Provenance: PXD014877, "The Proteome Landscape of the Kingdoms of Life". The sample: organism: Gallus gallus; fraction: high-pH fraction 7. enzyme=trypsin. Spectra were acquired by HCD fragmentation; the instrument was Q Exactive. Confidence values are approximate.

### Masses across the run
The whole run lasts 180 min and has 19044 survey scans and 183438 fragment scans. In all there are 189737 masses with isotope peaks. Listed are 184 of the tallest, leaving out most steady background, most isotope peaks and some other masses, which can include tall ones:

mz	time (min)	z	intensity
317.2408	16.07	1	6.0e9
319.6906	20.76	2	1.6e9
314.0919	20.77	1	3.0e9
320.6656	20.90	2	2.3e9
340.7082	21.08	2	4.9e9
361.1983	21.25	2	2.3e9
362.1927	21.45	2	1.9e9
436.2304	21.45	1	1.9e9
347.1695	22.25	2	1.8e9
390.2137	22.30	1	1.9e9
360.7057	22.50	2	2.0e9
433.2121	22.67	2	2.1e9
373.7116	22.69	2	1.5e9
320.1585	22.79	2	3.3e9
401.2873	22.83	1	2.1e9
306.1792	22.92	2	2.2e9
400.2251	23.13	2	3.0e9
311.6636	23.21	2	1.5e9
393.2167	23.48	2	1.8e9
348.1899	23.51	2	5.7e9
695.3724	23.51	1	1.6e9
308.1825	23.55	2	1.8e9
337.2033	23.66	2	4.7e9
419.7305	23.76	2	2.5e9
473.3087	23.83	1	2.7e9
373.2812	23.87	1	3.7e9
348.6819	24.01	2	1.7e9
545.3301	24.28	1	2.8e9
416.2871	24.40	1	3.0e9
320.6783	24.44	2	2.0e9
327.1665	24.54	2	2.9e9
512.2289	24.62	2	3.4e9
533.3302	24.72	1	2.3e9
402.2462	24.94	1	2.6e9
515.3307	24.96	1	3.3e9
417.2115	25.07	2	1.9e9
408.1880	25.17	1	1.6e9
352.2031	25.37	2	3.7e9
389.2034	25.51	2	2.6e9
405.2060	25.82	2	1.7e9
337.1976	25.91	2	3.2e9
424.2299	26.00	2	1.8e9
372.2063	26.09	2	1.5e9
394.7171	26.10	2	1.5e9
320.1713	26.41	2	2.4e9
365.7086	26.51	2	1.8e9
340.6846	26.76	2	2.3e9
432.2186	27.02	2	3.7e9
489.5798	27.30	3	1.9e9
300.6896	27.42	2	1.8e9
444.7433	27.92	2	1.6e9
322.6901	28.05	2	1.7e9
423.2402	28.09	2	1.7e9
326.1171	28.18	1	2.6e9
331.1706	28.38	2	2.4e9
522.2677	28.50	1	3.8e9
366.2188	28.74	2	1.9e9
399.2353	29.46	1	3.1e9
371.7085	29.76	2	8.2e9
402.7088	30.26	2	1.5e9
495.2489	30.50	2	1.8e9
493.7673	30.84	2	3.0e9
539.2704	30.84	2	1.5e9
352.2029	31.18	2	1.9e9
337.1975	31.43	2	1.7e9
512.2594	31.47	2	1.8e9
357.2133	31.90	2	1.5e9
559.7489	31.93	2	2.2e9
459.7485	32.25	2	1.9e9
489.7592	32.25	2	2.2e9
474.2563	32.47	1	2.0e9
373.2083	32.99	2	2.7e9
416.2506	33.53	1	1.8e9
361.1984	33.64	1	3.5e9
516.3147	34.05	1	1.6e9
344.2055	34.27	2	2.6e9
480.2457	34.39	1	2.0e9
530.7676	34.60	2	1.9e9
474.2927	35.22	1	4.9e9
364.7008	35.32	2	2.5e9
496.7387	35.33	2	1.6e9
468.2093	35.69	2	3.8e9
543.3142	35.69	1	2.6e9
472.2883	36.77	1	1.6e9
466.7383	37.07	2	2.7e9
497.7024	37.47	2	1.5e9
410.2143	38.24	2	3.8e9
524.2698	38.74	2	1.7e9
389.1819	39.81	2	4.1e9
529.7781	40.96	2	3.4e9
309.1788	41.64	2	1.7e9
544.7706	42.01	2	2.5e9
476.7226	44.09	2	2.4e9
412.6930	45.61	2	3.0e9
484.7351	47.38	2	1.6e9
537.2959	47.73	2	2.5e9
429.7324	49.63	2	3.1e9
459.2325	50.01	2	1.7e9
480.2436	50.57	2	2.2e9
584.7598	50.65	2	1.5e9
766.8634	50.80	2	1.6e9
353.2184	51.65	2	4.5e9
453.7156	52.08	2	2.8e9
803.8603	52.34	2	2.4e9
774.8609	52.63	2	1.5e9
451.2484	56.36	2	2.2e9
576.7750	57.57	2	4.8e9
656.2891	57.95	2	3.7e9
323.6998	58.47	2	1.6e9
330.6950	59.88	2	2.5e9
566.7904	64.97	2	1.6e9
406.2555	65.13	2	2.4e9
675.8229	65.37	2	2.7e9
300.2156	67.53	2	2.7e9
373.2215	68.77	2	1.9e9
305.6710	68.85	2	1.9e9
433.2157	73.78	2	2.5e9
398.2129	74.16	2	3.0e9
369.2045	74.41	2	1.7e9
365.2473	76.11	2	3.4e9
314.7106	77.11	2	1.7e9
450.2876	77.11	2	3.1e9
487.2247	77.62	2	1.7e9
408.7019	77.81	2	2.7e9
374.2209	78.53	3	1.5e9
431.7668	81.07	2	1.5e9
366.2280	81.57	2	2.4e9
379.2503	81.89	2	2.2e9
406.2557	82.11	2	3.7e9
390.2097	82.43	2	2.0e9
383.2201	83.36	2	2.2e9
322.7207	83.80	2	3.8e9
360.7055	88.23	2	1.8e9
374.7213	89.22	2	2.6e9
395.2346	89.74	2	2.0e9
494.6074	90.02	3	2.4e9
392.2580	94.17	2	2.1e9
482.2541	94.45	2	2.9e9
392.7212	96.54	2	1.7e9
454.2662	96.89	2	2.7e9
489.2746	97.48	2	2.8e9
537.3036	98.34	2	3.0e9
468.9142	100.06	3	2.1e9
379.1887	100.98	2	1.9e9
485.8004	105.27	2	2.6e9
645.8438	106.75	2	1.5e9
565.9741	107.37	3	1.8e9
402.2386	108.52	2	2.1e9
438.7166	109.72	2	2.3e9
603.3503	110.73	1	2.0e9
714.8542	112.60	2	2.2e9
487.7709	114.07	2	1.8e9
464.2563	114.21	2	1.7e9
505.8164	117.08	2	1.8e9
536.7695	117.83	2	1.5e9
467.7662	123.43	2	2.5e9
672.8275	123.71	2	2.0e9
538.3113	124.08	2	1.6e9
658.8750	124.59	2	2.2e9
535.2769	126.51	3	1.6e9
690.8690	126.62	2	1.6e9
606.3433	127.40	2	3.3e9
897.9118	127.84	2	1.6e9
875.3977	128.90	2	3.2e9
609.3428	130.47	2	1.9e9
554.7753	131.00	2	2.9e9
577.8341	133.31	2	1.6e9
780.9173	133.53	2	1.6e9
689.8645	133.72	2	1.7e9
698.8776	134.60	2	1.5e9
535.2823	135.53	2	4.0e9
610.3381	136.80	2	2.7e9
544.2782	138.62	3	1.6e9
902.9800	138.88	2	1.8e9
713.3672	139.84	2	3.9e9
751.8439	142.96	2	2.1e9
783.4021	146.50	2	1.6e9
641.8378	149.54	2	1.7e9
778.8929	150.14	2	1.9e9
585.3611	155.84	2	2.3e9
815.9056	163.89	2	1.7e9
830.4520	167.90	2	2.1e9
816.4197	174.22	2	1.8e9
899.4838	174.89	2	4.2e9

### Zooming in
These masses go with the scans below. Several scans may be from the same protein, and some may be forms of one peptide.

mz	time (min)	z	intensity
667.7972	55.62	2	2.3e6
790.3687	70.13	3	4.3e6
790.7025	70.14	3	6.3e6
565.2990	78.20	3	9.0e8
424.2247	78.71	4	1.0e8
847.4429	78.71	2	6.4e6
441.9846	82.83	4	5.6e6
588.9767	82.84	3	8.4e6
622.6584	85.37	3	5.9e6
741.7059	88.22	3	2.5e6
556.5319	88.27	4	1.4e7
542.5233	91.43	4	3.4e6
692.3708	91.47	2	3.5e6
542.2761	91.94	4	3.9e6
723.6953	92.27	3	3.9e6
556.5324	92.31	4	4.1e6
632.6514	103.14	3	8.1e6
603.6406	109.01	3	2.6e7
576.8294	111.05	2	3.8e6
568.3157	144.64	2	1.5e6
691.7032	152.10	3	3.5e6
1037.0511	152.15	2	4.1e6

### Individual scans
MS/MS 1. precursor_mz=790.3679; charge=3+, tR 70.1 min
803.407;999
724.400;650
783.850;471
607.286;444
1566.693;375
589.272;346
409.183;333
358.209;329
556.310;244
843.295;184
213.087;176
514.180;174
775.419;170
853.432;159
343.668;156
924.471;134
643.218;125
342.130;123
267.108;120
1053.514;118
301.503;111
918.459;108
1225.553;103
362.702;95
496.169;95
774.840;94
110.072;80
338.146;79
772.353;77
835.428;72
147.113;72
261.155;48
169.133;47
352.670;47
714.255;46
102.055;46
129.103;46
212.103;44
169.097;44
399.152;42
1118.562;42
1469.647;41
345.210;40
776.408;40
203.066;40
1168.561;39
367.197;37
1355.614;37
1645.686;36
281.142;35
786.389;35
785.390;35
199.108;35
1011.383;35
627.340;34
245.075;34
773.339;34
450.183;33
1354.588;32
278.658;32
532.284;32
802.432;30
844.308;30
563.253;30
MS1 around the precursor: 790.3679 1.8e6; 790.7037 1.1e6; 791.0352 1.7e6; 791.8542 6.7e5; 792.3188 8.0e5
Matches:
- HEAAPTPVPDEGDEAEPAPTPNK (very strong)
Protein: TATA-box binding protein associated factor, RNA polymerase I subunit C (TAF1C, A0A8V0XY31)
Fragment annotation: y(1) 147.113, y(2) 261.155, y(3) 358.209, y(5) 556.310, y(5) 2+ 278.658, y(6) 627.340, y(7) 724.400, y(7) 2+ 362.702, y(8) 853.432, y(9) 924.471, y(10) 1053.514, y(11) 1168.561, y(12) 1225.553, y(13) 1354.588, y(14) 1469.647, y(15) 1566.693, y(15) 2+ 783.850, b(2) 267.108, b(3) 338.146, b(4) 409.183, b(6) 607.286, b(7) 2+ 352.670, b(8) 803.407, b(16) 1645.686, y(1)-H2O 129.103, y(8)-H2O 835.428, y(15)-H2O 2+ 774.840, b(6)-H2O 589.272, b(7)-H2O 2+ 343.668, b(8)-H2O 785.390, int AP 169.097, int PT 199.108, int PN 212.103, int PD 213.087, int DE 245.075, int PDE 342.130, int APTP 367.197, int PDEG 399.152, int PDEGD 514.180, int PDEGDE 643.218, imm E 102.055, imm H 110.072, b(8)-H2O M+1 786.389

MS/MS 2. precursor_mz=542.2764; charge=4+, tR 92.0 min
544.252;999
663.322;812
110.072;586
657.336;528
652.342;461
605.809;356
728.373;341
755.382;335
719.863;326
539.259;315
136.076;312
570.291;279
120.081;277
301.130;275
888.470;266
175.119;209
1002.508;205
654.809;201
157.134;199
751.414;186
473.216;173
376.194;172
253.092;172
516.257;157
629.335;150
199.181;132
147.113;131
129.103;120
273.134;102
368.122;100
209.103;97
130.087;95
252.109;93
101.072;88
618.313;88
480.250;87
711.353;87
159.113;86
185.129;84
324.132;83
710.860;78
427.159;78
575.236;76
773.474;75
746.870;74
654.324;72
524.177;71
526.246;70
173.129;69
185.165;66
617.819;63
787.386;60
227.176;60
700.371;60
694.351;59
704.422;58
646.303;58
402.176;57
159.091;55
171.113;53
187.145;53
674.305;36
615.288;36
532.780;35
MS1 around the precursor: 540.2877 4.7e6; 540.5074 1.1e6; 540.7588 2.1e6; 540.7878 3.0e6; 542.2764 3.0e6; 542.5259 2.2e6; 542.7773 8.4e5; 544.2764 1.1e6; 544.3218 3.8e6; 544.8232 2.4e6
Matches:
- HYTAAIALDAHNHVLYSNR (very strong)
Protein: Stress-induced-phosphoprotein 1 (STIP1, A0A8V0X7X7)
Fragment annotation: y(1) 175.119, y(3) 376.194, y(4) 539.259, y(5) 652.342, y(6) 751.414, y(7) 888.470, y(8) 1002.508, y(9) 2+ 570.291, y(10) 2+ 605.809, y(11) 2+ 663.322, y(12) 2+ 719.863, y(12) 3+ 480.250, y(13) 2+ 755.382, b(2) 301.130, b(3) 402.176, b(4) 473.216, b(5) 544.252, b(6) 657.336, b(7) 728.373, y(11)-NH3 2+ 654.809, y(12)-H2O 2+ 710.860, y(12)-NH3 2+ 711.353, y(13)-NH3 2+ 746.870, b(5)-H2O 526.246, a(2) 273.134, a(5) 516.257, int AI-CO 157.134, int AI 185.129, int AH 209.103, int HN 252.109, int DAH 324.132, imm H 110.072, imm Y 136.076

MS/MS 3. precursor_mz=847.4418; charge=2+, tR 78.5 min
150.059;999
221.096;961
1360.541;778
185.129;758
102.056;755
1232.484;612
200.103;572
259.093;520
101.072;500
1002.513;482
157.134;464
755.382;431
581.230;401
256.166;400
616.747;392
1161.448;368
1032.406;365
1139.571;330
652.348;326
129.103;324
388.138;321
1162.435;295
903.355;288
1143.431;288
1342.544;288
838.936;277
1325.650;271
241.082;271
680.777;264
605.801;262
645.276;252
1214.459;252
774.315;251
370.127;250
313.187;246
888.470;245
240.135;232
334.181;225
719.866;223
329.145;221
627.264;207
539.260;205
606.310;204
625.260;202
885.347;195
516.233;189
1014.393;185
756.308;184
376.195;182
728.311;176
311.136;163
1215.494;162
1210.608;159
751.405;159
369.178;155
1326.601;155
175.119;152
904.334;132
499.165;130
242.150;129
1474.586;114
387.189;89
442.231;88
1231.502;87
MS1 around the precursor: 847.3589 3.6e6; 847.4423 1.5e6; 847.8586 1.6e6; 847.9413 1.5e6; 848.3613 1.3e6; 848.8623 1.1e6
Compared with scan 2, the neutral mass is about 472.21 Da lighter. The peaks in common include scan 2's y(4), y(5), y(6), y(7), y(8), y(10) 2+, y(12) 2+ and y(13) 2+. Shifted by that mass: scan 2's b(6) to 185.129 (b(2) here), b(7) to 256.166 (b(3) here).
Matches:
- AIALDAHNHVLYSNR (very strong)
Protein: Stress-induced-phosphoprotein 1 (STIP1, A0A8V0X7X7)
Fragment annotation: y(1) 175.119, y(3) 376.195, y(4) 539.260, y(5) 652.348, y(6) 751.405, y(7) 888.470, y(8) 1002.513, y(9) 1139.571, y(10) 1210.608, y(10) 2+ 605.801, y(11) 1325.650, y(12) 2+ 719.866, y(13) 2+ 755.382, b(2) 185.129, b(3) 256.166, a(2) 157.134, parent-NH3 2+ 838.936

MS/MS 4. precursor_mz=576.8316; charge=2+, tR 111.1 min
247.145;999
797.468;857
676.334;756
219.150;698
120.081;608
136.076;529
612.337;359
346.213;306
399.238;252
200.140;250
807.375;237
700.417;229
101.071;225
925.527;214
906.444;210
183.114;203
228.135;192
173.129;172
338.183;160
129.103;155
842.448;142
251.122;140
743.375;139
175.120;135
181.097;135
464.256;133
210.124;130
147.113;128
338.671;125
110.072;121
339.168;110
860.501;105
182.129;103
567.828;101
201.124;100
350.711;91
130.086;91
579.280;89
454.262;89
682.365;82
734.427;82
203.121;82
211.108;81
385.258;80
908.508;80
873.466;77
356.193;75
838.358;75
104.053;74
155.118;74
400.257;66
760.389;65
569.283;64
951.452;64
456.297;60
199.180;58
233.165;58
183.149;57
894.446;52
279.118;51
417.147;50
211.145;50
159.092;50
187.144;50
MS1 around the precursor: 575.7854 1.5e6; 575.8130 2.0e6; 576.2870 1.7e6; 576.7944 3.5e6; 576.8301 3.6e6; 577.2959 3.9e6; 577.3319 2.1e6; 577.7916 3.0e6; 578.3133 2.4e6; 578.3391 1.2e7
Matches:
- QVQPPFAPLR (very strong)
Protein: TATA-box binding protein associated factor, RNA polymerase I subunit C (TAF1C, A0A8V0XY31)
Fragment annotation: y(1) 175.120, y(3) 385.258, y(4) 456.297, y(6) 700.417, y(6) 2+ 350.711, y(7) 797.468, y(7) 2+ 399.238, y(8) 925.527, b(2) 228.135, b(3) 356.193, y(8)-NH3 908.508, b(2)-H2O 210.124, b(2)-NH3 211.108, b(3)-H2O 338.183, b(3)-NH3 339.168, a(1) 101.071, a(2) 200.140, parent-H2O 2+ 567.828, imm F 120.081

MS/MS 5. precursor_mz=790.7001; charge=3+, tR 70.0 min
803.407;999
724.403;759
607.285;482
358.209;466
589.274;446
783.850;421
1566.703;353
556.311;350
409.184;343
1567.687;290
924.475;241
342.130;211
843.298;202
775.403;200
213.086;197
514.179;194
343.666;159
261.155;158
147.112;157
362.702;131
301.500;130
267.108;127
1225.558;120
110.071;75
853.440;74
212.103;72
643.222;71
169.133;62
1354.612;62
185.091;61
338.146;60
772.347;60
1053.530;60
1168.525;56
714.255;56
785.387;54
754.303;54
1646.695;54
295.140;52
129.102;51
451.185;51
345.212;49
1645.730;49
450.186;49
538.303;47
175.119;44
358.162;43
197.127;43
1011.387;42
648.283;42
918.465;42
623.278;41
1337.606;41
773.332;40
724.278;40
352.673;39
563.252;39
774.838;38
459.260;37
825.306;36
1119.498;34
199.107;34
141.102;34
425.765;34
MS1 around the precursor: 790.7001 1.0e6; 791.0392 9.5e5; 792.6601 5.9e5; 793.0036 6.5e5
Matches:
- HEAAPTPVPDEGDEAEPAPTPNK at M+1 (very strong)
Protein: TATA-box binding protein associated factor, RNA polymerase I subunit C (TAF1C, A0A8V0XY31)
Fragment annotation: y(1) 147.112, y(2) 261.155, y(3) 358.209, y(4) 459.260, y(5) 556.311, y(7) 724.403, y(7) 2+ 362.702, y(8) 853.440, y(9) 924.475, y(10) 1053.530, y(12) 1225.558, y(13) 1354.612, y(15) 1566.703, y(15) 2+ 783.850, b(2) 267.108, b(3) 338.146, b(4) 409.184, b(6) 607.285, b(7) 2+ 352.673, b(8) 803.407, b(16) 1645.730, y(1)-H2O 129.102, y(5)-H2O 538.303, y(13)-NH3 1337.606, y(15)-H2O 2+ 774.838, b(6)-H2O 589.274, b(6)-H2O 2+ 295.140, b(7)-H2O 2+ 343.666, b(8)-H2O 785.387, int PV-CO 169.133, int PD-CO 185.091, int PV 197.127, int PT 199.107, int PN 212.103, int PD 213.086, int PDE 342.130, int PDEGD 514.179, int PDEGDE 643.222, imm H 110.071

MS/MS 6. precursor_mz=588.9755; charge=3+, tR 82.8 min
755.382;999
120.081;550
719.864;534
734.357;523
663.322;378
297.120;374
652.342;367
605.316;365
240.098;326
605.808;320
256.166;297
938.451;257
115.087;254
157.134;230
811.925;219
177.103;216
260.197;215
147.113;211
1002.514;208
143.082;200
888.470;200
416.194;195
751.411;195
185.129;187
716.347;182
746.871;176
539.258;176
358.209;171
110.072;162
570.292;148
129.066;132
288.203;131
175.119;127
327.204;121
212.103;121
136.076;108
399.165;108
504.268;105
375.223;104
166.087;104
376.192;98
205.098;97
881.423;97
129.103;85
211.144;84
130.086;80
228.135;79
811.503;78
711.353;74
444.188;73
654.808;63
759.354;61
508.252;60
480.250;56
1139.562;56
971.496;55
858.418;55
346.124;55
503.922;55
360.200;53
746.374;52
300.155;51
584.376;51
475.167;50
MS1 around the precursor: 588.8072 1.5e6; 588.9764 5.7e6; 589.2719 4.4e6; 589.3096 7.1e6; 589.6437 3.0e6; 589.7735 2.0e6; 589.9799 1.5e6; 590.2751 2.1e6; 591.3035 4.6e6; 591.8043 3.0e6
Compared with scan 3, the neutral mass is about 71.04 Da heavier. Recurring here: that scan's y(5), y(6), y(7), y(8), y(9), y(10) 2+, y(12) 2+ and y(13) 2+. Shifted by that mass: that scan's b(2) to 256.166 (b(3) here), b(3) to 327.204 (b(4) here).
Matches:
- AAIALDAHNHVLYSNR (very strong)
Protein: Stress-induced-phosphoprotein 1 (STIP1, A0A8V0X7X7)
Fragment annotation: y(1) 175.119, y(3) 376.192, y(4) 539.258, y(5) 652.342, y(6) 751.411, y(7) 888.470, y(8) 1002.514, y(9) 1139.562, y(9) 2+ 570.292, y(10) 2+ 605.808, y(11) 2+ 663.322, y(12) 2+ 719.864, y(13) 2+ 755.382, y(13) 3+ 503.922, y(14) 2+ 811.925, b(2) 143.082, b(3) 256.166, b(4) 327.204, y(11)-NH3 2+ 654.808, y(12)-NH3 2+ 711.353, y(13)-H2O 2+ 746.374, y(13)-NH3 2+ 746.871, a(2) 115.087, int AI-CO 157.134, int AI 185.129, int ALD 300.155, imm H 110.072, imm Y 136.076

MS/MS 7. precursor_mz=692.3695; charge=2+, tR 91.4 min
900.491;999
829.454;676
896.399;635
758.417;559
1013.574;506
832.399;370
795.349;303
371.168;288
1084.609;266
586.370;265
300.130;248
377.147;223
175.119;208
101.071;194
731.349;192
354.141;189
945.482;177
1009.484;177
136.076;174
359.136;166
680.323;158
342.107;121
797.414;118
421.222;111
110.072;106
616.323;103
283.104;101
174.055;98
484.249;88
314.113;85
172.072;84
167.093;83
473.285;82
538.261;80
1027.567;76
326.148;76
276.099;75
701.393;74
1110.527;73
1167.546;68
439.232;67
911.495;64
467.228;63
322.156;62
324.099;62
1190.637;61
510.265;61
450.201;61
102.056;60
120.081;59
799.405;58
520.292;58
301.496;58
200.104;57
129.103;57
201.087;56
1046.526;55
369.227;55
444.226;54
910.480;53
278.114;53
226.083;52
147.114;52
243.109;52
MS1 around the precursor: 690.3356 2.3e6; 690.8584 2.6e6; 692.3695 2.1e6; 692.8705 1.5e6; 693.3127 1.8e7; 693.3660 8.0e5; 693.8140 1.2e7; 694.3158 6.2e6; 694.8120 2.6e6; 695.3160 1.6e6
Matches:
- GNQALAAGDIGAAVR (very strong)
Protein: Stress-induced-phosphoprotein 1 (STIP1, A0A8V0X7X7)
Fragment annotation: y(1) 175.119, y(5) 473.285, y(6) 586.370, y(7) 701.393, y(8) 758.417, y(9) 829.454, y(10) 900.491, y(11) 1013.574, y(12) 1084.609, b(2) 172.072, b(3) 300.130, b(4) 371.168, b(5) 484.249, b(3)-NH3 283.104, b(4)-NH3 354.141, b(5)-NH3 467.228, b(6)-NH3 538.261, int QA 200.104, int NQ 243.109, imm Q 101.071

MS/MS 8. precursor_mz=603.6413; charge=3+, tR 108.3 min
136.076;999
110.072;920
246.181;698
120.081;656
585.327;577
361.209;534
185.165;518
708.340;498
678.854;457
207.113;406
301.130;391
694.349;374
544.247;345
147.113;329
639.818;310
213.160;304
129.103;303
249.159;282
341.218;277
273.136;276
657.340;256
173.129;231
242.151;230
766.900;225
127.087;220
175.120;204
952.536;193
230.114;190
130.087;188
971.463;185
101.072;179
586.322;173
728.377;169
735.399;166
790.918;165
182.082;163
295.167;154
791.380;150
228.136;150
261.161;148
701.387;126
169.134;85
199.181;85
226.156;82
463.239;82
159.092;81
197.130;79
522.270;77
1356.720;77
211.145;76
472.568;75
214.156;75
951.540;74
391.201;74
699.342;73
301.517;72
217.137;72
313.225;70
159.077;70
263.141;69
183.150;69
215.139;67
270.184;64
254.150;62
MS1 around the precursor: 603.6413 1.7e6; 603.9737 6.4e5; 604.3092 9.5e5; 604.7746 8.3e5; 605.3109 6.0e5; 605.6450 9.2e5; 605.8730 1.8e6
Relative to scan 2, the neutral mass is about 357.17 Da lighter. The peaks in common include that scan's b(2), b(5), b(6) and b(7). Moved by the same mass: scan 2's y(4) to 182.082 (y(1) here), y(5) to 295.167 (y(2) here).
Matches:
- HYTAAIALDAHNHVLY (very strong)
Protein: Stress-induced-phosphoprotein 1 (STIP1, A0A8V0X7X7)
Fragment annotation: y(1) 182.082, y(2) 295.167, b(2) 301.130, b(5) 544.247, b(6) 657.340, b(7) 728.377, b(12) 2+ 639.818, b(13) 2+ 708.340, b(13)-H2O 2+ 699.342, a(2) 273.136, imm H 110.072, imm Y 136.076

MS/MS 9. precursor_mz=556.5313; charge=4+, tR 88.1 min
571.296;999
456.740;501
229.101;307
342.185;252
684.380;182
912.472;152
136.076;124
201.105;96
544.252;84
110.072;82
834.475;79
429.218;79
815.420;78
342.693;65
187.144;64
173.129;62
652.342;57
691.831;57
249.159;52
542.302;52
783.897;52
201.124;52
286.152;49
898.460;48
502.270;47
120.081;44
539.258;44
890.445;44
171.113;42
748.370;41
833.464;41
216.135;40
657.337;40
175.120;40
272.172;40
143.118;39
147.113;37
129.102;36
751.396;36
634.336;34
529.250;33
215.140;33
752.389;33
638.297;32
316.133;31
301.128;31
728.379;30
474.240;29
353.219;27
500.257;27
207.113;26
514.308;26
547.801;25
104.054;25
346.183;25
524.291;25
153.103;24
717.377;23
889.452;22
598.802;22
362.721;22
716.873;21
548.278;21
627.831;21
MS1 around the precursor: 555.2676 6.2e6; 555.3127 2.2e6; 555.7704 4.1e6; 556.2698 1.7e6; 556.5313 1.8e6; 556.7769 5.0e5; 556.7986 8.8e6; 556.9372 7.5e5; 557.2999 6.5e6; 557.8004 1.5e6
Matches:
- HYTAAIALDAHNH[Carbamidomethyl]VLYSNR (weak)
- HYTAAIALDAH[Carbamidomethyl]NHVLYSNR (very weak)
The peaks do not settle the modification site.
Protein: Stress-induced-phosphoprotein 1 (STIP1, A0A8V0X7X7), if the peptide is right
Fragment annotation, taking the likeliest candidate: y(1) 175.120, y(4) 539.258, y(5) 652.342, y(9) 2+ 598.802, y(11) 2+ 691.831, y(12) 2+ 748.370, y(13) 2+ 783.897, b(2) 301.128, b(5) 544.252, b(6) 657.337, b(7) 728.379, y(5)-H2O 634.336, imm H 110.072, imm Y 136.076

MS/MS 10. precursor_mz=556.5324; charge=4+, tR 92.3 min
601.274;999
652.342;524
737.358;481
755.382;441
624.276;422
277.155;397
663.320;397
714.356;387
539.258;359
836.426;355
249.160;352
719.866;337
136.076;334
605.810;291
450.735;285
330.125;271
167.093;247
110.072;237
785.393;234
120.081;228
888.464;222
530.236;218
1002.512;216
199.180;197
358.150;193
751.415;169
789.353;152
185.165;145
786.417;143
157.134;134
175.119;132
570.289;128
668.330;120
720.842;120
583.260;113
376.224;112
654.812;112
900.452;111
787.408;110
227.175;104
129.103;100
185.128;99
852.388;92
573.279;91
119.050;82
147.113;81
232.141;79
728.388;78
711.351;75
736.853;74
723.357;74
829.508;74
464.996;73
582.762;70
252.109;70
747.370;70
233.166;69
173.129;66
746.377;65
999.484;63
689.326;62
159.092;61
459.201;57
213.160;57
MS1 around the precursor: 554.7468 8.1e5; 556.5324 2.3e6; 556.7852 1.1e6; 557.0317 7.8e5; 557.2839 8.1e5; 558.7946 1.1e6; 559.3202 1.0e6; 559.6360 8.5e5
Against scan 2, the neutral mass is about 57.02 Da heavier. Recurring here: scan 2's y(6), y(7), y(8), y(9) 2+, y(10) 2+, y(11) 2+, y(12) 2+ and y(13) 2+. Shifted by that mass: that scan's b(2) to 358.150, b(3) to 459.201, b(4) to 530.236, b(5) to 601.274, b(6) to 714.356.
Matches:
- H[Carbamidomethyl]YTAAIALDAHNHVLYSNR (moderate)
Protein: Stress-induced-phosphoprotein 1 (STIP1, A0A8V0X7X7), if the peptide is right
Fragment annotation: y(1) 175.119, y(4) 539.258, y(5) 652.342, y(6) 751.415, y(7) 888.464, y(8) 1002.512, y(9) 2+ 570.289, y(10) 2+ 605.810, y(11) 2+ 663.320, y(12) 2+ 719.866, y(13) 2+ 755.382, b(2) 358.150, b(3) 459.201, b(4) 530.236, b(5) 601.274, b(6) 714.356, b(7) 785.393, b(12) 2+ 668.330, b(13) 2+ 736.853, y(11)-NH3 2+ 654.812, y(12)-NH3 2+ 711.351, y(13)-H2O 2+ 746.377, b(5)-H2O 583.260, a(1) 167.093, a(5) 573.279, int AI-CO 157.134, int AI 185.128, int VL-CO 185.165, int VL 213.160, int LY-CO 249.160, int HN 252.109, int LY 277.155, int VLY 376.224, imm H 110.072, imm Y 136.076

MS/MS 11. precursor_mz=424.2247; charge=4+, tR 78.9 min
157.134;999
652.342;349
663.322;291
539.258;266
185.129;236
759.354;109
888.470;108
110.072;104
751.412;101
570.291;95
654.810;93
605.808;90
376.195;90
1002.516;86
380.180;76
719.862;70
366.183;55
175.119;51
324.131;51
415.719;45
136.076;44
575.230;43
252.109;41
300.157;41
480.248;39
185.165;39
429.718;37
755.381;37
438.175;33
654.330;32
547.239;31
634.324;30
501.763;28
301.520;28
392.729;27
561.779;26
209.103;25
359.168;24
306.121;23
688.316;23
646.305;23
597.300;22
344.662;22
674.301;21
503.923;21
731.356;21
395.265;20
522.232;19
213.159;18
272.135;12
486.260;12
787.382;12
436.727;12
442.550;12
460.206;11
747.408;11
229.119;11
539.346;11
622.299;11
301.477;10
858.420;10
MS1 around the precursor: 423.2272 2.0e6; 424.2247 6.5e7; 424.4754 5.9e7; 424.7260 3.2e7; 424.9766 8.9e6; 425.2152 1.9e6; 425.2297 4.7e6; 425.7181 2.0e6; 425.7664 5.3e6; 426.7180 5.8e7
The same neutral mass as scan 3, in a different charge state and at about the same time. The peaks in common include scan 3's y(4), y(5), y(6), y(7), y(8), y(10) 2+, y(12) 2+ and y(13) 2+.
Matches:
- AIALDAHNHVLYSNR (very strong)
Protein: Stress-induced-phosphoprotein 1 (STIP1, A0A8V0X7X7)
Fragment annotation: y(1) 175.119, y(3) 376.195, y(4) 539.258, y(5) 652.342, y(6) 751.412, y(7) 888.470, y(8) 1002.516, y(8) 2+ 501.763, y(9) 2+ 570.291, y(10) 2+ 605.808, y(11) 2+ 663.322, y(11) 3+ 442.550, y(12) 2+ 719.862, y(12) 3+ 480.248, y(13) 2+ 755.381, y(13) 3+ 503.923, b(2) 185.129, y(2)-NH3 272.135, y(3)-NH3 359.168, y(4)-NH3 522.232, y(9)-NH3 2+ 561.779, y(10)-NH3 2+ 597.300, y(11)-NH3 2+ 654.810, a(2) 157.134, int VL-CO 185.165, int AH 209.103, int VL 213.159, int LD 229.119, int HN 252.109, int ALD 300.157, int DAH 324.131, int DAHN 438.175, int AHNH 460.206, imm H 110.072, imm Y 136.076

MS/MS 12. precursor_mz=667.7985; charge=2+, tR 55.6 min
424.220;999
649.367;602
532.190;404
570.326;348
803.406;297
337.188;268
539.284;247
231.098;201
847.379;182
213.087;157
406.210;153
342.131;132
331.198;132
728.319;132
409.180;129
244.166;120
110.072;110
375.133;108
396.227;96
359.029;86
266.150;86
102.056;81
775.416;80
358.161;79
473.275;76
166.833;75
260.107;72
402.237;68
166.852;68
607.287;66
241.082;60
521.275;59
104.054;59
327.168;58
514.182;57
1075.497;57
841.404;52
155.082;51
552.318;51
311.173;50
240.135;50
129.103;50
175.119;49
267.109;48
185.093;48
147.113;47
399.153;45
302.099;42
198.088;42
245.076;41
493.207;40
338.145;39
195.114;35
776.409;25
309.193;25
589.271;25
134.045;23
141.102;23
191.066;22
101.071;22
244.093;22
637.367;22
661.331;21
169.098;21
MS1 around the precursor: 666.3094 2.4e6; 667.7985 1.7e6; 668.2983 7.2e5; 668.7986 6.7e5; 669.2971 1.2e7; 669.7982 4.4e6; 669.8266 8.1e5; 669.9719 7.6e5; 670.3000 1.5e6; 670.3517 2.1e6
Against scan 1, the neutral mass is about 1034.50 Da lighter. The peaks in common include that scan's b(2), b(3), b(4), b(6) and b(8). Shifted by that mass: scan 1's y(15) to 532.190 (y(5) here).
Matches:
- HEAAPTPVPDEGD (very strong)
Protein: TATA-box binding protein associated factor, RNA polymerase I subunit C (TAF1C, A0A8V0XY31)
Fragment annotation: y(1) 134.045, y(2) 191.066, y(5) 532.190, y(7) 728.319, b(2) 267.109, b(3) 338.145, b(4) 409.180, b(6) 607.287, b(8) 803.406, y(3)-H2O 302.099, y(5)-H2O 514.182, b(6)-H2O 589.271, a(8) 775.416, imm E 102.056, imm H 110.072

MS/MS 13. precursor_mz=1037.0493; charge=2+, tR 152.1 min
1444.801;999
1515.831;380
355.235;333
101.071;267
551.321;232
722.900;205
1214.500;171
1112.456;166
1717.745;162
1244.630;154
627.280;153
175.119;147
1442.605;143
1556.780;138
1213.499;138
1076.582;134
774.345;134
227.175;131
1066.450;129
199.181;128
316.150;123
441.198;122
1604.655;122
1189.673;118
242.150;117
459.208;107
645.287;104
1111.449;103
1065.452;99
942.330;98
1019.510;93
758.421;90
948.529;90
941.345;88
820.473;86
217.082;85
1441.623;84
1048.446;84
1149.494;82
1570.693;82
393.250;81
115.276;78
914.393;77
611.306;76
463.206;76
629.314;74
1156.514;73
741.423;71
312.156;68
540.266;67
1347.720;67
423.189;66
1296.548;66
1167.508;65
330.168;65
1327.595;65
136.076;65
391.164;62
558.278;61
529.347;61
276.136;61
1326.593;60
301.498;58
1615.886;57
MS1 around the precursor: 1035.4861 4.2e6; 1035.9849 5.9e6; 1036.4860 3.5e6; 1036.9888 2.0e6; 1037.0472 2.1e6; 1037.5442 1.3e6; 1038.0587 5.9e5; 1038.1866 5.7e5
Matches:
- ELSEVAPSALQQYQLQLR (very strong)
Protein: TATA-box binding protein associated factor, RNA polymerase I subunit C (TAF1C, A0A8V0XY31)
Fragment annotation: y(1) 175.119, y(4) 529.347, y(6) 820.473, y(7) 948.529, y(8) 1076.582, y(9) 1189.673, y(12) 1444.801, y(12) 2+ 722.900, y(13) 1515.831, y(13) 2+ 758.421, b(3) 330.168, b(4) 459.208, b(5) 558.278, b(6) 629.314, b(3)-H2O 312.156, b(4)-H2O 441.198, b(5)-H2O 540.266, b(6)-H2O 611.306, int SEV 316.150, int LQL 355.235, imm Q 101.071, imm Y 136.076

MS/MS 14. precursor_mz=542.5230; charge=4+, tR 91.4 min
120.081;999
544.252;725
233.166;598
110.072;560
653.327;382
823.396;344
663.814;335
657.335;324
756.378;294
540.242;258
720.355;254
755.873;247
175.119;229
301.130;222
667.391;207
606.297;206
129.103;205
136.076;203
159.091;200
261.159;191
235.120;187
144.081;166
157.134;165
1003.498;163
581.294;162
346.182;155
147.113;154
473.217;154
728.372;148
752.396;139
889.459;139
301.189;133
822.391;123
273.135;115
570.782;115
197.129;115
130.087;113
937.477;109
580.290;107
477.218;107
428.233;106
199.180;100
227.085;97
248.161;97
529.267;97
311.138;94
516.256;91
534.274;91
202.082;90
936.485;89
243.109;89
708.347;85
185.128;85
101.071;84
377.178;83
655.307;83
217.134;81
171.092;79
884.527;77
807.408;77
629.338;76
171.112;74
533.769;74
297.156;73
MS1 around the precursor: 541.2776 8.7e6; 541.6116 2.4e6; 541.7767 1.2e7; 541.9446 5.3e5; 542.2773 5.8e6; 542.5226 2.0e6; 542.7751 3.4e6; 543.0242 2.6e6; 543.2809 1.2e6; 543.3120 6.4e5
Compared with scan 2, the neutral mass is about 0.99 Da heavier. Shared peaks include that scan's b(2), b(4), b(5), b(6), b(7) and y(1). Moved by the same mass: scan 2's y(3) to 377.178, y(4) to 540.242, y(5) to 653.327, y(6) to 752.396, y(7) to 889.459.
Matches:
- HYTAAIALDAHNHVLYSN[Deamidated]R (very strong)
Protein: Stress-induced-phosphoprotein 1 (STIP1, A0A8V0X7X7)
Fragment annotation: y(1) 175.119, y(3) 377.178, y(4) 540.242, y(5) 653.327, y(6) 752.396, y(7) 889.459, y(7) 3+ 297.156, y(8) 1003.498, y(9) 2+ 570.782, y(10) 2+ 606.297, y(11) 2+ 663.814, y(12) 2+ 720.355, y(13) 2+ 755.873, b(2) 301.130, b(4) 473.217, b(5) 544.252, b(6) 657.335, b(7) 728.372, b(13) 2+ 708.347, y(11)-NH3 2+ 655.307, a(2) 273.135, a(5) 516.256, a(6) 629.338, int AI-CO 157.134, int AI 185.128, imm H 110.072, imm Y 136.076, y(13) 2+ M+1 756.378

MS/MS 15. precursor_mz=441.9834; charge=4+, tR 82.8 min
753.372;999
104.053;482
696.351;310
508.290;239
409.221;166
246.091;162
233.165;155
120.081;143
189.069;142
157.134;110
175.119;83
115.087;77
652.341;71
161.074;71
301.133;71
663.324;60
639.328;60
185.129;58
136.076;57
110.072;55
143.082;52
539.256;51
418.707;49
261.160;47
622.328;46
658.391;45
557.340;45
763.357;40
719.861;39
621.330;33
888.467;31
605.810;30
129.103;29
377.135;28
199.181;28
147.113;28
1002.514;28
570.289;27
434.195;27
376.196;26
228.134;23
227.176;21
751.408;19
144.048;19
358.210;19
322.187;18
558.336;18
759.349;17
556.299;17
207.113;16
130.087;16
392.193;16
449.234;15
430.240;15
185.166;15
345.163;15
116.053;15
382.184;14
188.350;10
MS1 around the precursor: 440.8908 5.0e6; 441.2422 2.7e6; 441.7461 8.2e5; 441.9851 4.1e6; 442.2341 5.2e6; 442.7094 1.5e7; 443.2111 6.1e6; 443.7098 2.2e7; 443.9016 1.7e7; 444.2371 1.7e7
The same neutral mass as scan 6, at another charge and at about the same time. Shared peaks include that scan's y(5), y(6), y(7), y(8), y(9) 2+, y(10) 2+, y(11) 2+ and y(12) 2+.
Matches:
- AAIALDAHNHVLYSNR (very strong)
Protein: Stress-induced-phosphoprotein 1 (STIP1, A0A8V0X7X7)
Fragment annotation: y(1) 175.119, y(3) 376.196, y(4) 539.256, y(5) 652.341, y(6) 751.408, y(7) 888.467, y(8) 1002.514, y(9) 2+ 570.289, y(10) 2+ 605.810, y(11) 2+ 663.324, y(12) 2+ 719.861, b(2) 143.082, a(2) 115.087, imm H 110.072, imm Y 136.076

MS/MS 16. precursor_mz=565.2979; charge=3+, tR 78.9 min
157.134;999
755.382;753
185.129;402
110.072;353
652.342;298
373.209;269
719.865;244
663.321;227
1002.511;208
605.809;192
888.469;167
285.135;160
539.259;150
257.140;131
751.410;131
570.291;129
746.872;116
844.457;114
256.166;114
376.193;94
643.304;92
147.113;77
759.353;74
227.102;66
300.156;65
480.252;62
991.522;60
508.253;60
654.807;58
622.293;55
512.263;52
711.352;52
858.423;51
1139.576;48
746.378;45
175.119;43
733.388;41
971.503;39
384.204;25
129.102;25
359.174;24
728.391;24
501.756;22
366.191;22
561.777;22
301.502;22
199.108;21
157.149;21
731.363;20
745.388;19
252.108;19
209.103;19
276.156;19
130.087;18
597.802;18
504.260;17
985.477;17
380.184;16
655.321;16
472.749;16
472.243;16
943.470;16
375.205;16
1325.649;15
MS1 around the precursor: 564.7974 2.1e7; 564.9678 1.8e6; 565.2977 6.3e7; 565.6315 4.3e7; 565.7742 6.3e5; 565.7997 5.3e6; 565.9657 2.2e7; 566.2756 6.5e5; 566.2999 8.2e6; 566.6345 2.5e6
Same neutral mass as scan 11, in a different charge state and at about the same time. The peaks in common include that scan's y(7), y(8), y(8) 2+, y(9) 2+, y(10) 2+, y(11) 2+, y(12) 2+ and y(13) 2+.
Matches:
- AIALDAHNHVLYSNR (very strong)
Protein: Stress-induced-phosphoprotein 1 (STIP1, A0A8V0X7X7)
Fragment annotation: y(1) 175.119, y(3) 376.193, y(4) 539.259, y(5) 652.342, y(6) 751.410, y(7) 888.469, y(8) 1002.511, y(8) 2+ 501.756, y(9) 1139.576, y(9) 2+ 570.291, y(10) 2+ 605.809, y(11) 1325.649, y(11) 2+ 663.321, y(12) 2+ 719.865, y(13) 2+ 755.382, b(2) 185.129, b(3) 256.166, b(9) 943.470, b(9) 2+ 472.243, y(8)-NH3 985.477, y(9)-NH3 2+ 561.777, y(11)-NH3 2+ 654.807, y(12)-NH3 2+ 711.352, y(13)-H2O 2+ 746.378, y(13)-NH3 2+ 746.872, a(2) 157.134, int AH 209.103, int HN 252.108, int ALD 300.156, imm H 110.072, b(9) 2+ M+1 472.749

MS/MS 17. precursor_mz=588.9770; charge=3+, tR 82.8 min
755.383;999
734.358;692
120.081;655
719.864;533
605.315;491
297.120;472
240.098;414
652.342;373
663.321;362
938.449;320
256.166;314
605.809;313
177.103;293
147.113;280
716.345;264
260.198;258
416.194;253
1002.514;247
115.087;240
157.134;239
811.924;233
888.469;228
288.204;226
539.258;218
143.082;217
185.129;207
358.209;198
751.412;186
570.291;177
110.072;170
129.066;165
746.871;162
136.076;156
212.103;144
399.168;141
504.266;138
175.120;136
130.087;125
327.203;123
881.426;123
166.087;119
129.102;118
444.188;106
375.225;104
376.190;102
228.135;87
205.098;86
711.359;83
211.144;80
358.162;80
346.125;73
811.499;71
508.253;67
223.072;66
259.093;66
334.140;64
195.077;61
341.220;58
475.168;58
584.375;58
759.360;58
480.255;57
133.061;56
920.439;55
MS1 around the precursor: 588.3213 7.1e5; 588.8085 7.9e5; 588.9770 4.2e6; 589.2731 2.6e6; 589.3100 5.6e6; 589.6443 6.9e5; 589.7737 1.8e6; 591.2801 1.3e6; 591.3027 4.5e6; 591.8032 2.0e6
Same precursor as scan 6 and at about the same time. The peaks in common include that scan's y(7), y(8), y(9) 2+, y(10) 2+, y(11) 2+, y(12) 2+, y(13) 2+ and y(14) 2+.
Matches:
- AAIALDAHNHVLYSNR (very strong)
Protein: Stress-induced-phosphoprotein 1 (STIP1, A0A8V0X7X7)
Fragment annotation: y(1) 175.120, y(3) 376.190, y(4) 539.258, y(5) 652.342, y(6) 751.412, y(7) 888.469, y(8) 1002.514, y(9) 2+ 570.291, y(10) 2+ 605.809, y(11) 2+ 663.321, y(12) 2+ 719.864, y(13) 2+ 755.383, y(14) 2+ 811.924, b(2) 143.082, b(3) 256.166, b(4) 327.203, y(13)-NH3 2+ 746.871, a(2) 115.087, int AI-CO 157.134, int AI 185.129, imm H 110.072, imm Y 136.076

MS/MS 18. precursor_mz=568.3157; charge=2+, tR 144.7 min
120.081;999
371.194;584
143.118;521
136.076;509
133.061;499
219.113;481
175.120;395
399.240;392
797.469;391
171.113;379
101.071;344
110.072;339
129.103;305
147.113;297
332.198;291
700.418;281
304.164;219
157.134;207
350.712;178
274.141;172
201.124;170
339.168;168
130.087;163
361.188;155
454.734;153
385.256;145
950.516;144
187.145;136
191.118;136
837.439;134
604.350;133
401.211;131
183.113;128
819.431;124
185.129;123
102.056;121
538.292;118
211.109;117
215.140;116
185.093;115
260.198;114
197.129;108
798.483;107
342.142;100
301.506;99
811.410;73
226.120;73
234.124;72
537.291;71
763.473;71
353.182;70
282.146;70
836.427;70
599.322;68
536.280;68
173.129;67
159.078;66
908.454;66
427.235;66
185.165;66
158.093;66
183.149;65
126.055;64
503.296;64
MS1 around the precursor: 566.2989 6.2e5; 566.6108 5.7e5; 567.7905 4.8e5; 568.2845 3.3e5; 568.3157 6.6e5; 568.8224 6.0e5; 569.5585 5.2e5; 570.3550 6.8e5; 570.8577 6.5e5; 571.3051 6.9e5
Relative to scan 4, this peptide measures about 17.03 Da lighter. Recurring here: scan 4's y(1), y(3), y(6), y(6) 2+, y(7) and y(7) 2+. Shifted by that mass: that scan's b(2) to 211.109, b(3) to 339.168.
Matches:
- [Gln->pyro-Glu]-QVQPPFAPLR (very strong)
Protein: TATA-box binding protein associated factor, RNA polymerase I subunit C (TAF1C, A0A8V0XY31)
Fragment annotation: y(1) 175.120, y(3) 385.256, y(6) 700.418, y(6) 2+ 350.712, y(7) 797.469, y(7) 2+ 399.240, b(2) 211.109, b(3) 339.168, y(1)-NH3 158.093, a(2) 183.113, imm Q 101.071, imm F 120.081

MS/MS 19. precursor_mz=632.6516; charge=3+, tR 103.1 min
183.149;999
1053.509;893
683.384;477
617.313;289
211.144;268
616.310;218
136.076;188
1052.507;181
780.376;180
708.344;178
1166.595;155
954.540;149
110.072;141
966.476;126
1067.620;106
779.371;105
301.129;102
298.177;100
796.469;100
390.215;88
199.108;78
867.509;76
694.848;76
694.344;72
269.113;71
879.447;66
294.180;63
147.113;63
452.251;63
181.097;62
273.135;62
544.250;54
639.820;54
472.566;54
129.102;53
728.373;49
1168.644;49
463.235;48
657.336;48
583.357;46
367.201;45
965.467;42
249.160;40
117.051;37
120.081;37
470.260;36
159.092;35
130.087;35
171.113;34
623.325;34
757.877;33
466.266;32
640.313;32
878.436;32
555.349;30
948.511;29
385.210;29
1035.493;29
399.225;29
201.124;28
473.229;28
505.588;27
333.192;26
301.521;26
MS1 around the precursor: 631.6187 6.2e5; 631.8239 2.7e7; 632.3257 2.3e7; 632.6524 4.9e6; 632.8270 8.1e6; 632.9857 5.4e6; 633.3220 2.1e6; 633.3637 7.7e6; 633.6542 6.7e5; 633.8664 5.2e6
Relative to scan 8, this peptide measures about 87.03 Da heavier. The peaks in common include scan 8's b(2), b(5), b(6), b(7), b(12) 2+ and b(13) 2+. Moved by the same mass: scan 8's y(1) to 269.113 (y(2) here).
Matches:
- HYTAAIALDAHNHVLYS (strong)
Protein: Stress-induced-phosphoprotein 1 (STIP1, A0A8V0X7X7)
Fragment annotation: y(2) 269.113, b(2) 301.129, b(5) 544.250, b(6) 657.336, b(7) 728.373, b(12) 2+ 639.820, b(13) 2+ 708.344, b(14) 2+ 757.877, a(2) 273.135, imm H 110.072, imm Y 136.076

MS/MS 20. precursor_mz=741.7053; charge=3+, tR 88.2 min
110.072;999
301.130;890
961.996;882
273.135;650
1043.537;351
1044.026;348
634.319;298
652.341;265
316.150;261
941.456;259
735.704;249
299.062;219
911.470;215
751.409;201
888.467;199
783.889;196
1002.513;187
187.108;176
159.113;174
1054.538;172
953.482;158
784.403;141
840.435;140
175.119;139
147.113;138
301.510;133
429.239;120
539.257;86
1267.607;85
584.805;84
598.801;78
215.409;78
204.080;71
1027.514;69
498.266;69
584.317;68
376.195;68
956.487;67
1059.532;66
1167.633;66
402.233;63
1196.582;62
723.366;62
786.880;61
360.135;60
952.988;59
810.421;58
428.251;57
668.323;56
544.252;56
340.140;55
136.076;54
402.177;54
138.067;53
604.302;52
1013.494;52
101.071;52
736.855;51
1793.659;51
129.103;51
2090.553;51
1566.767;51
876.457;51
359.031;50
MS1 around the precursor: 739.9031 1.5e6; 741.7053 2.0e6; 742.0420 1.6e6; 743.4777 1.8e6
Against scan 2, this peptide measures about 57.02 Da heavier. Recurring here: that scan's b(5), y(1), y(3), y(4), y(5), y(6), y(7) and y(8). Shifted by that mass, divided by the ion's charge: scan 2's y(9) 2+ to 598.801, y(10) 2+ to 634.319, y(13) 2+ to 783.889.
Matches:
- HYTAAIALDAH[Carbamidomethyl]NHVLYSNR (moderate)
Protein: Stress-induced-phosphoprotein 1 (STIP1, A0A8V0X7X7), if the peptide is right
Fragment annotation: y(1) 175.119, y(3) 376.195, y(4) 539.257, y(5) 652.341, y(6) 751.409, y(7) 888.467, y(8) 1002.513, y(9) 1196.582, y(9) 2+ 598.801, y(10) 2+ 634.319, y(13) 1566.767, y(13) 2+ 783.889, y(14) 2+ 840.435, y(16) 2+ 911.470, y(17) 2+ 961.996, y(18) 2+ 1043.537, b(2) 301.130, b(3) 402.177, b(5) 544.252, b(9) 956.487, b(10) 1027.514, b(12) 2+ 668.323, b(13) 2+ 736.855, y(17)-H2O 2+ 952.988, y(17)-NH3 2+ 953.482, a(2) 273.135, parent-H2O 3+ 735.704, imm H 110.072, imm Y 136.076

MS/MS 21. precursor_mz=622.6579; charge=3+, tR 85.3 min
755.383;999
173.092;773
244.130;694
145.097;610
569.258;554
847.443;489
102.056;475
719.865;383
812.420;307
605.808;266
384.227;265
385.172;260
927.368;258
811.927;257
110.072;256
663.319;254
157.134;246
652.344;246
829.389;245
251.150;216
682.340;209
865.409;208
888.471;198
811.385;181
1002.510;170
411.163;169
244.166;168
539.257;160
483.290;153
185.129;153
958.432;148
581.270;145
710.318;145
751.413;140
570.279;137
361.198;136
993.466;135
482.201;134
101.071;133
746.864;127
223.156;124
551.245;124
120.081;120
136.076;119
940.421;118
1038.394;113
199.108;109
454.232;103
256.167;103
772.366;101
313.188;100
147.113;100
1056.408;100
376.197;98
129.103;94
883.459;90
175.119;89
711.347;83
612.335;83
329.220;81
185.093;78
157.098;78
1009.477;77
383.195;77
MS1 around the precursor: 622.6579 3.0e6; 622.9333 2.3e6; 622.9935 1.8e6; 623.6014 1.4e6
Against scan 17, this peptide measures about 101.04 Da heavier. The peaks in common include scan 17's y(6), y(7), y(8), y(10) 2+, y(11) 2+, y(12) 2+, y(13) 2+ and y(14) 2+. Moved by the same mass: scan 17's b(2) to 244.130 (b(3) here).
Matches:
- TAAIALDAHNHVLYSNR (very strong)
Protein: Stress-induced-phosphoprotein 1 (STIP1, A0A8V0X7X7)
Fragment annotation: y(1) 175.119, y(3) 376.197, y(4) 539.257, y(5) 652.344, y(6) 751.413, y(7) 888.471, y(8) 1002.510, y(10) 2+ 605.808, y(11) 2+ 663.319, y(12) 2+ 719.865, y(13) 2+ 755.383, y(14) 2+ 811.927, y(15) 2+ 847.443, b(2) 173.092, b(3) 244.130, y(12)-NH3 2+ 711.347, y(13)-NH3 2+ 746.864, a(2) 145.097, int AI-CO 157.134, int AI 185.129, int AAI 256.167, imm H 110.072, imm Y 136.076

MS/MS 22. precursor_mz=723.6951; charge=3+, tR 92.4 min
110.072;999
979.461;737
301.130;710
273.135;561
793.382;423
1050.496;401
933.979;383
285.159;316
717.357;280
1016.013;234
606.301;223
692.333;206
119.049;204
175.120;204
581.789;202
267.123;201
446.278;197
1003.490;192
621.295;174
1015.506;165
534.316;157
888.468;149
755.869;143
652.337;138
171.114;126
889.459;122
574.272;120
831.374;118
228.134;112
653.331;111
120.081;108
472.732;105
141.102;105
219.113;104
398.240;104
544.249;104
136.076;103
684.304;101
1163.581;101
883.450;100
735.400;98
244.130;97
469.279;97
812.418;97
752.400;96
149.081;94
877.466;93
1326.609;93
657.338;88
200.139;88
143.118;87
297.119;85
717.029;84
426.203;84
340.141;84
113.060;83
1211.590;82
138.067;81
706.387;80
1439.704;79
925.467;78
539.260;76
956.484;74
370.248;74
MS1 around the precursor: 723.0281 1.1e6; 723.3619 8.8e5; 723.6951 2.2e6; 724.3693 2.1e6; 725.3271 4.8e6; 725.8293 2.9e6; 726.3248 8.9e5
Matches:
- HYTAAIALDAHN[Deamidated]HVLYSNR at M+2 (moderate)
- HYTAAIALDAHNHVLYSN[Deamidated]R at M+2 (very weak)
Protein: Stress-induced-phosphoprotein 1 (STIP1, A0A8V0X7X7), if the peptide is right
Fragment annotation, taking the likeliest candidate: y(1) 175.120, y(4) 539.260, y(5) 652.337, y(7) 888.468, y(8) 1003.490, y(10) 1211.590, y(10) 2+ 606.301, y(11) 1326.609, y(12) 1439.704, y(13) 2+ 755.869, y(14) 2+ 812.418, y(16) 2+ 883.450, y(17) 2+ 933.979, y(18) 2+ 1015.506, b(2) 301.130, b(5) 544.249, b(6) 657.338, b(9) 956.484, y(17)-NH3 2+ 925.467, a(2) 273.135, parent-H2O 3+ 717.029, parent-NH3 3+ 717.357, int TAA 244.130, imm H 110.072, imm Y 136.076, y(18) 2+ M+1 1016.013

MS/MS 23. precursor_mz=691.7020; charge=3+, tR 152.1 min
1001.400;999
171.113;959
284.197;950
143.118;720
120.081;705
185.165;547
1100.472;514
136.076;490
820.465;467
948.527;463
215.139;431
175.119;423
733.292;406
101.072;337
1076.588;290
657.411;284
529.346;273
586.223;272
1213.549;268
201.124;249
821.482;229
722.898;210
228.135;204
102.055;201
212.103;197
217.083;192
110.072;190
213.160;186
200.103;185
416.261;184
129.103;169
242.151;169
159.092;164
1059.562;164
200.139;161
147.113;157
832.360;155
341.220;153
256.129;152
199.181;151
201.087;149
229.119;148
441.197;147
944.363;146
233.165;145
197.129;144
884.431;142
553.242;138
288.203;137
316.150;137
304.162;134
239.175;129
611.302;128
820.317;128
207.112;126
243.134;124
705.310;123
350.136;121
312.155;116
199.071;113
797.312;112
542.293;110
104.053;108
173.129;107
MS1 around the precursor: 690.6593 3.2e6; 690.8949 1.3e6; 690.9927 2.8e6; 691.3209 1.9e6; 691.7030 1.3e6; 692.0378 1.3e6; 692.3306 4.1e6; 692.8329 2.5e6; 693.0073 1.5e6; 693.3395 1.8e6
Same neutral mass as scan 13, at another charge and at about the same time. Shared peaks include scan 13's y(1), y(4), y(6), y(7), y(8) and y(12) 2+.
Matches:
- ELSEVAPSALQQYQLQLR (very strong)
Protein: TATA-box binding protein associated factor, RNA polymerase I subunit C (TAF1C, A0A8V0XY31)
Fragment annotation: y(1) 175.119, y(2) 288.203, y(3) 416.261, y(4) 529.346, y(5) 657.411, y(6) 820.465, y(7) 948.527, y(8) 1076.588, y(12) 2+ 722.898, b(2) 243.134, b(9) 884.431, y(8)-NH3 1059.562, b(3)-H2O 312.155, b(4)-H2O 441.197, b(6)-H2O 611.302, a(1) 102.055, a(2) 215.139, int APS 256.129, int SEV 316.150, imm Q 101.072, imm Y 136.076

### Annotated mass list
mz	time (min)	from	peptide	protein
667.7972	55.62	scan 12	HEAAPTPVPDEGD	TAF1C
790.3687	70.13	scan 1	HEAAPTPVPDEGDEAEPAPTPNK	TAF1C
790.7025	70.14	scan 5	HEAAPTPVPDEGDEAEPAPTPNK at M+1	TAF1C
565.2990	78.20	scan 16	AIALDAHNHVLYSNR	STIP1
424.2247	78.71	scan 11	AIALDAHNHVLYSNR	STIP1
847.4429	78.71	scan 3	AIALDAHNHVLYSNR	STIP1
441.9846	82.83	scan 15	AAIALDAHNHVLYSNR	STIP1
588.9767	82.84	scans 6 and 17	AAIALDAHNHVLYSNR	STIP1
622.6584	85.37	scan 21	TAAIALDAHNHVLYSNR	STIP1
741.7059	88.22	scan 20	HYTAAIALDAH[Carbamidomethyl]NHVLYSNR (uncertain)	STIP1, if the peptide is right
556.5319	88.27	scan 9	HYTAAIALDAHNH[Carbamidomethyl]VLYSNR (only a guess)	STIP1, if the peptide is right
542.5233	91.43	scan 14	HYTAAIALDAHNHVLYSN[Deamidated]R	STIP1
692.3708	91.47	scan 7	GNQALAAGDIGAAVR	STIP1
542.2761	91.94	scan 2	HYTAAIALDAHNHVLYSNR	STIP1
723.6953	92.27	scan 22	HYTAAIALDAHN[Deamidated]HVLYSNR at M+2 (uncertain)	STIP1, if the peptide is right
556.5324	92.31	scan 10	H[Carbamidomethyl]YTAAIALDAHNHVLYSNR (uncertain)	STIP1, if the peptide is right
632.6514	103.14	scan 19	HYTAAIALDAHNHVLYS	STIP1
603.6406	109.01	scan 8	HYTAAIALDAHNHVLY	STIP1
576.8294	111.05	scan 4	QVQPPFAPLR	TAF1C
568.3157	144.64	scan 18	[Gln->pyro-Glu]-QVQPPFAPLR	TAF1C
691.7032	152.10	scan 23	ELSEVAPSALQQYQLQLR	TAF1C
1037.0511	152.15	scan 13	ELSEVAPSALQQYQLQLR	TAF1C

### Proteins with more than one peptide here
- Scans 1, 4, 5, 12, 13, 18 and 23: 4 peptides of TATA-box binding protein associated factor, RNA polymerase I subunit C (TAF1C, A0A8V0XY31). These scans cover residues 44-53, 582-604 and 717-734 of its 933 residues.
- Scans 2, 3, 6, 7, 8, 11, 14, 15, 16, 17, 19 and 21: 7 peptides of Stress-induced-phosphoprotein 1 (STIP1, A0A8V0X7X7). These scans cover residues 18-51 of its 541 residues. Scans 9, 10, 20 and 22 may belong here too.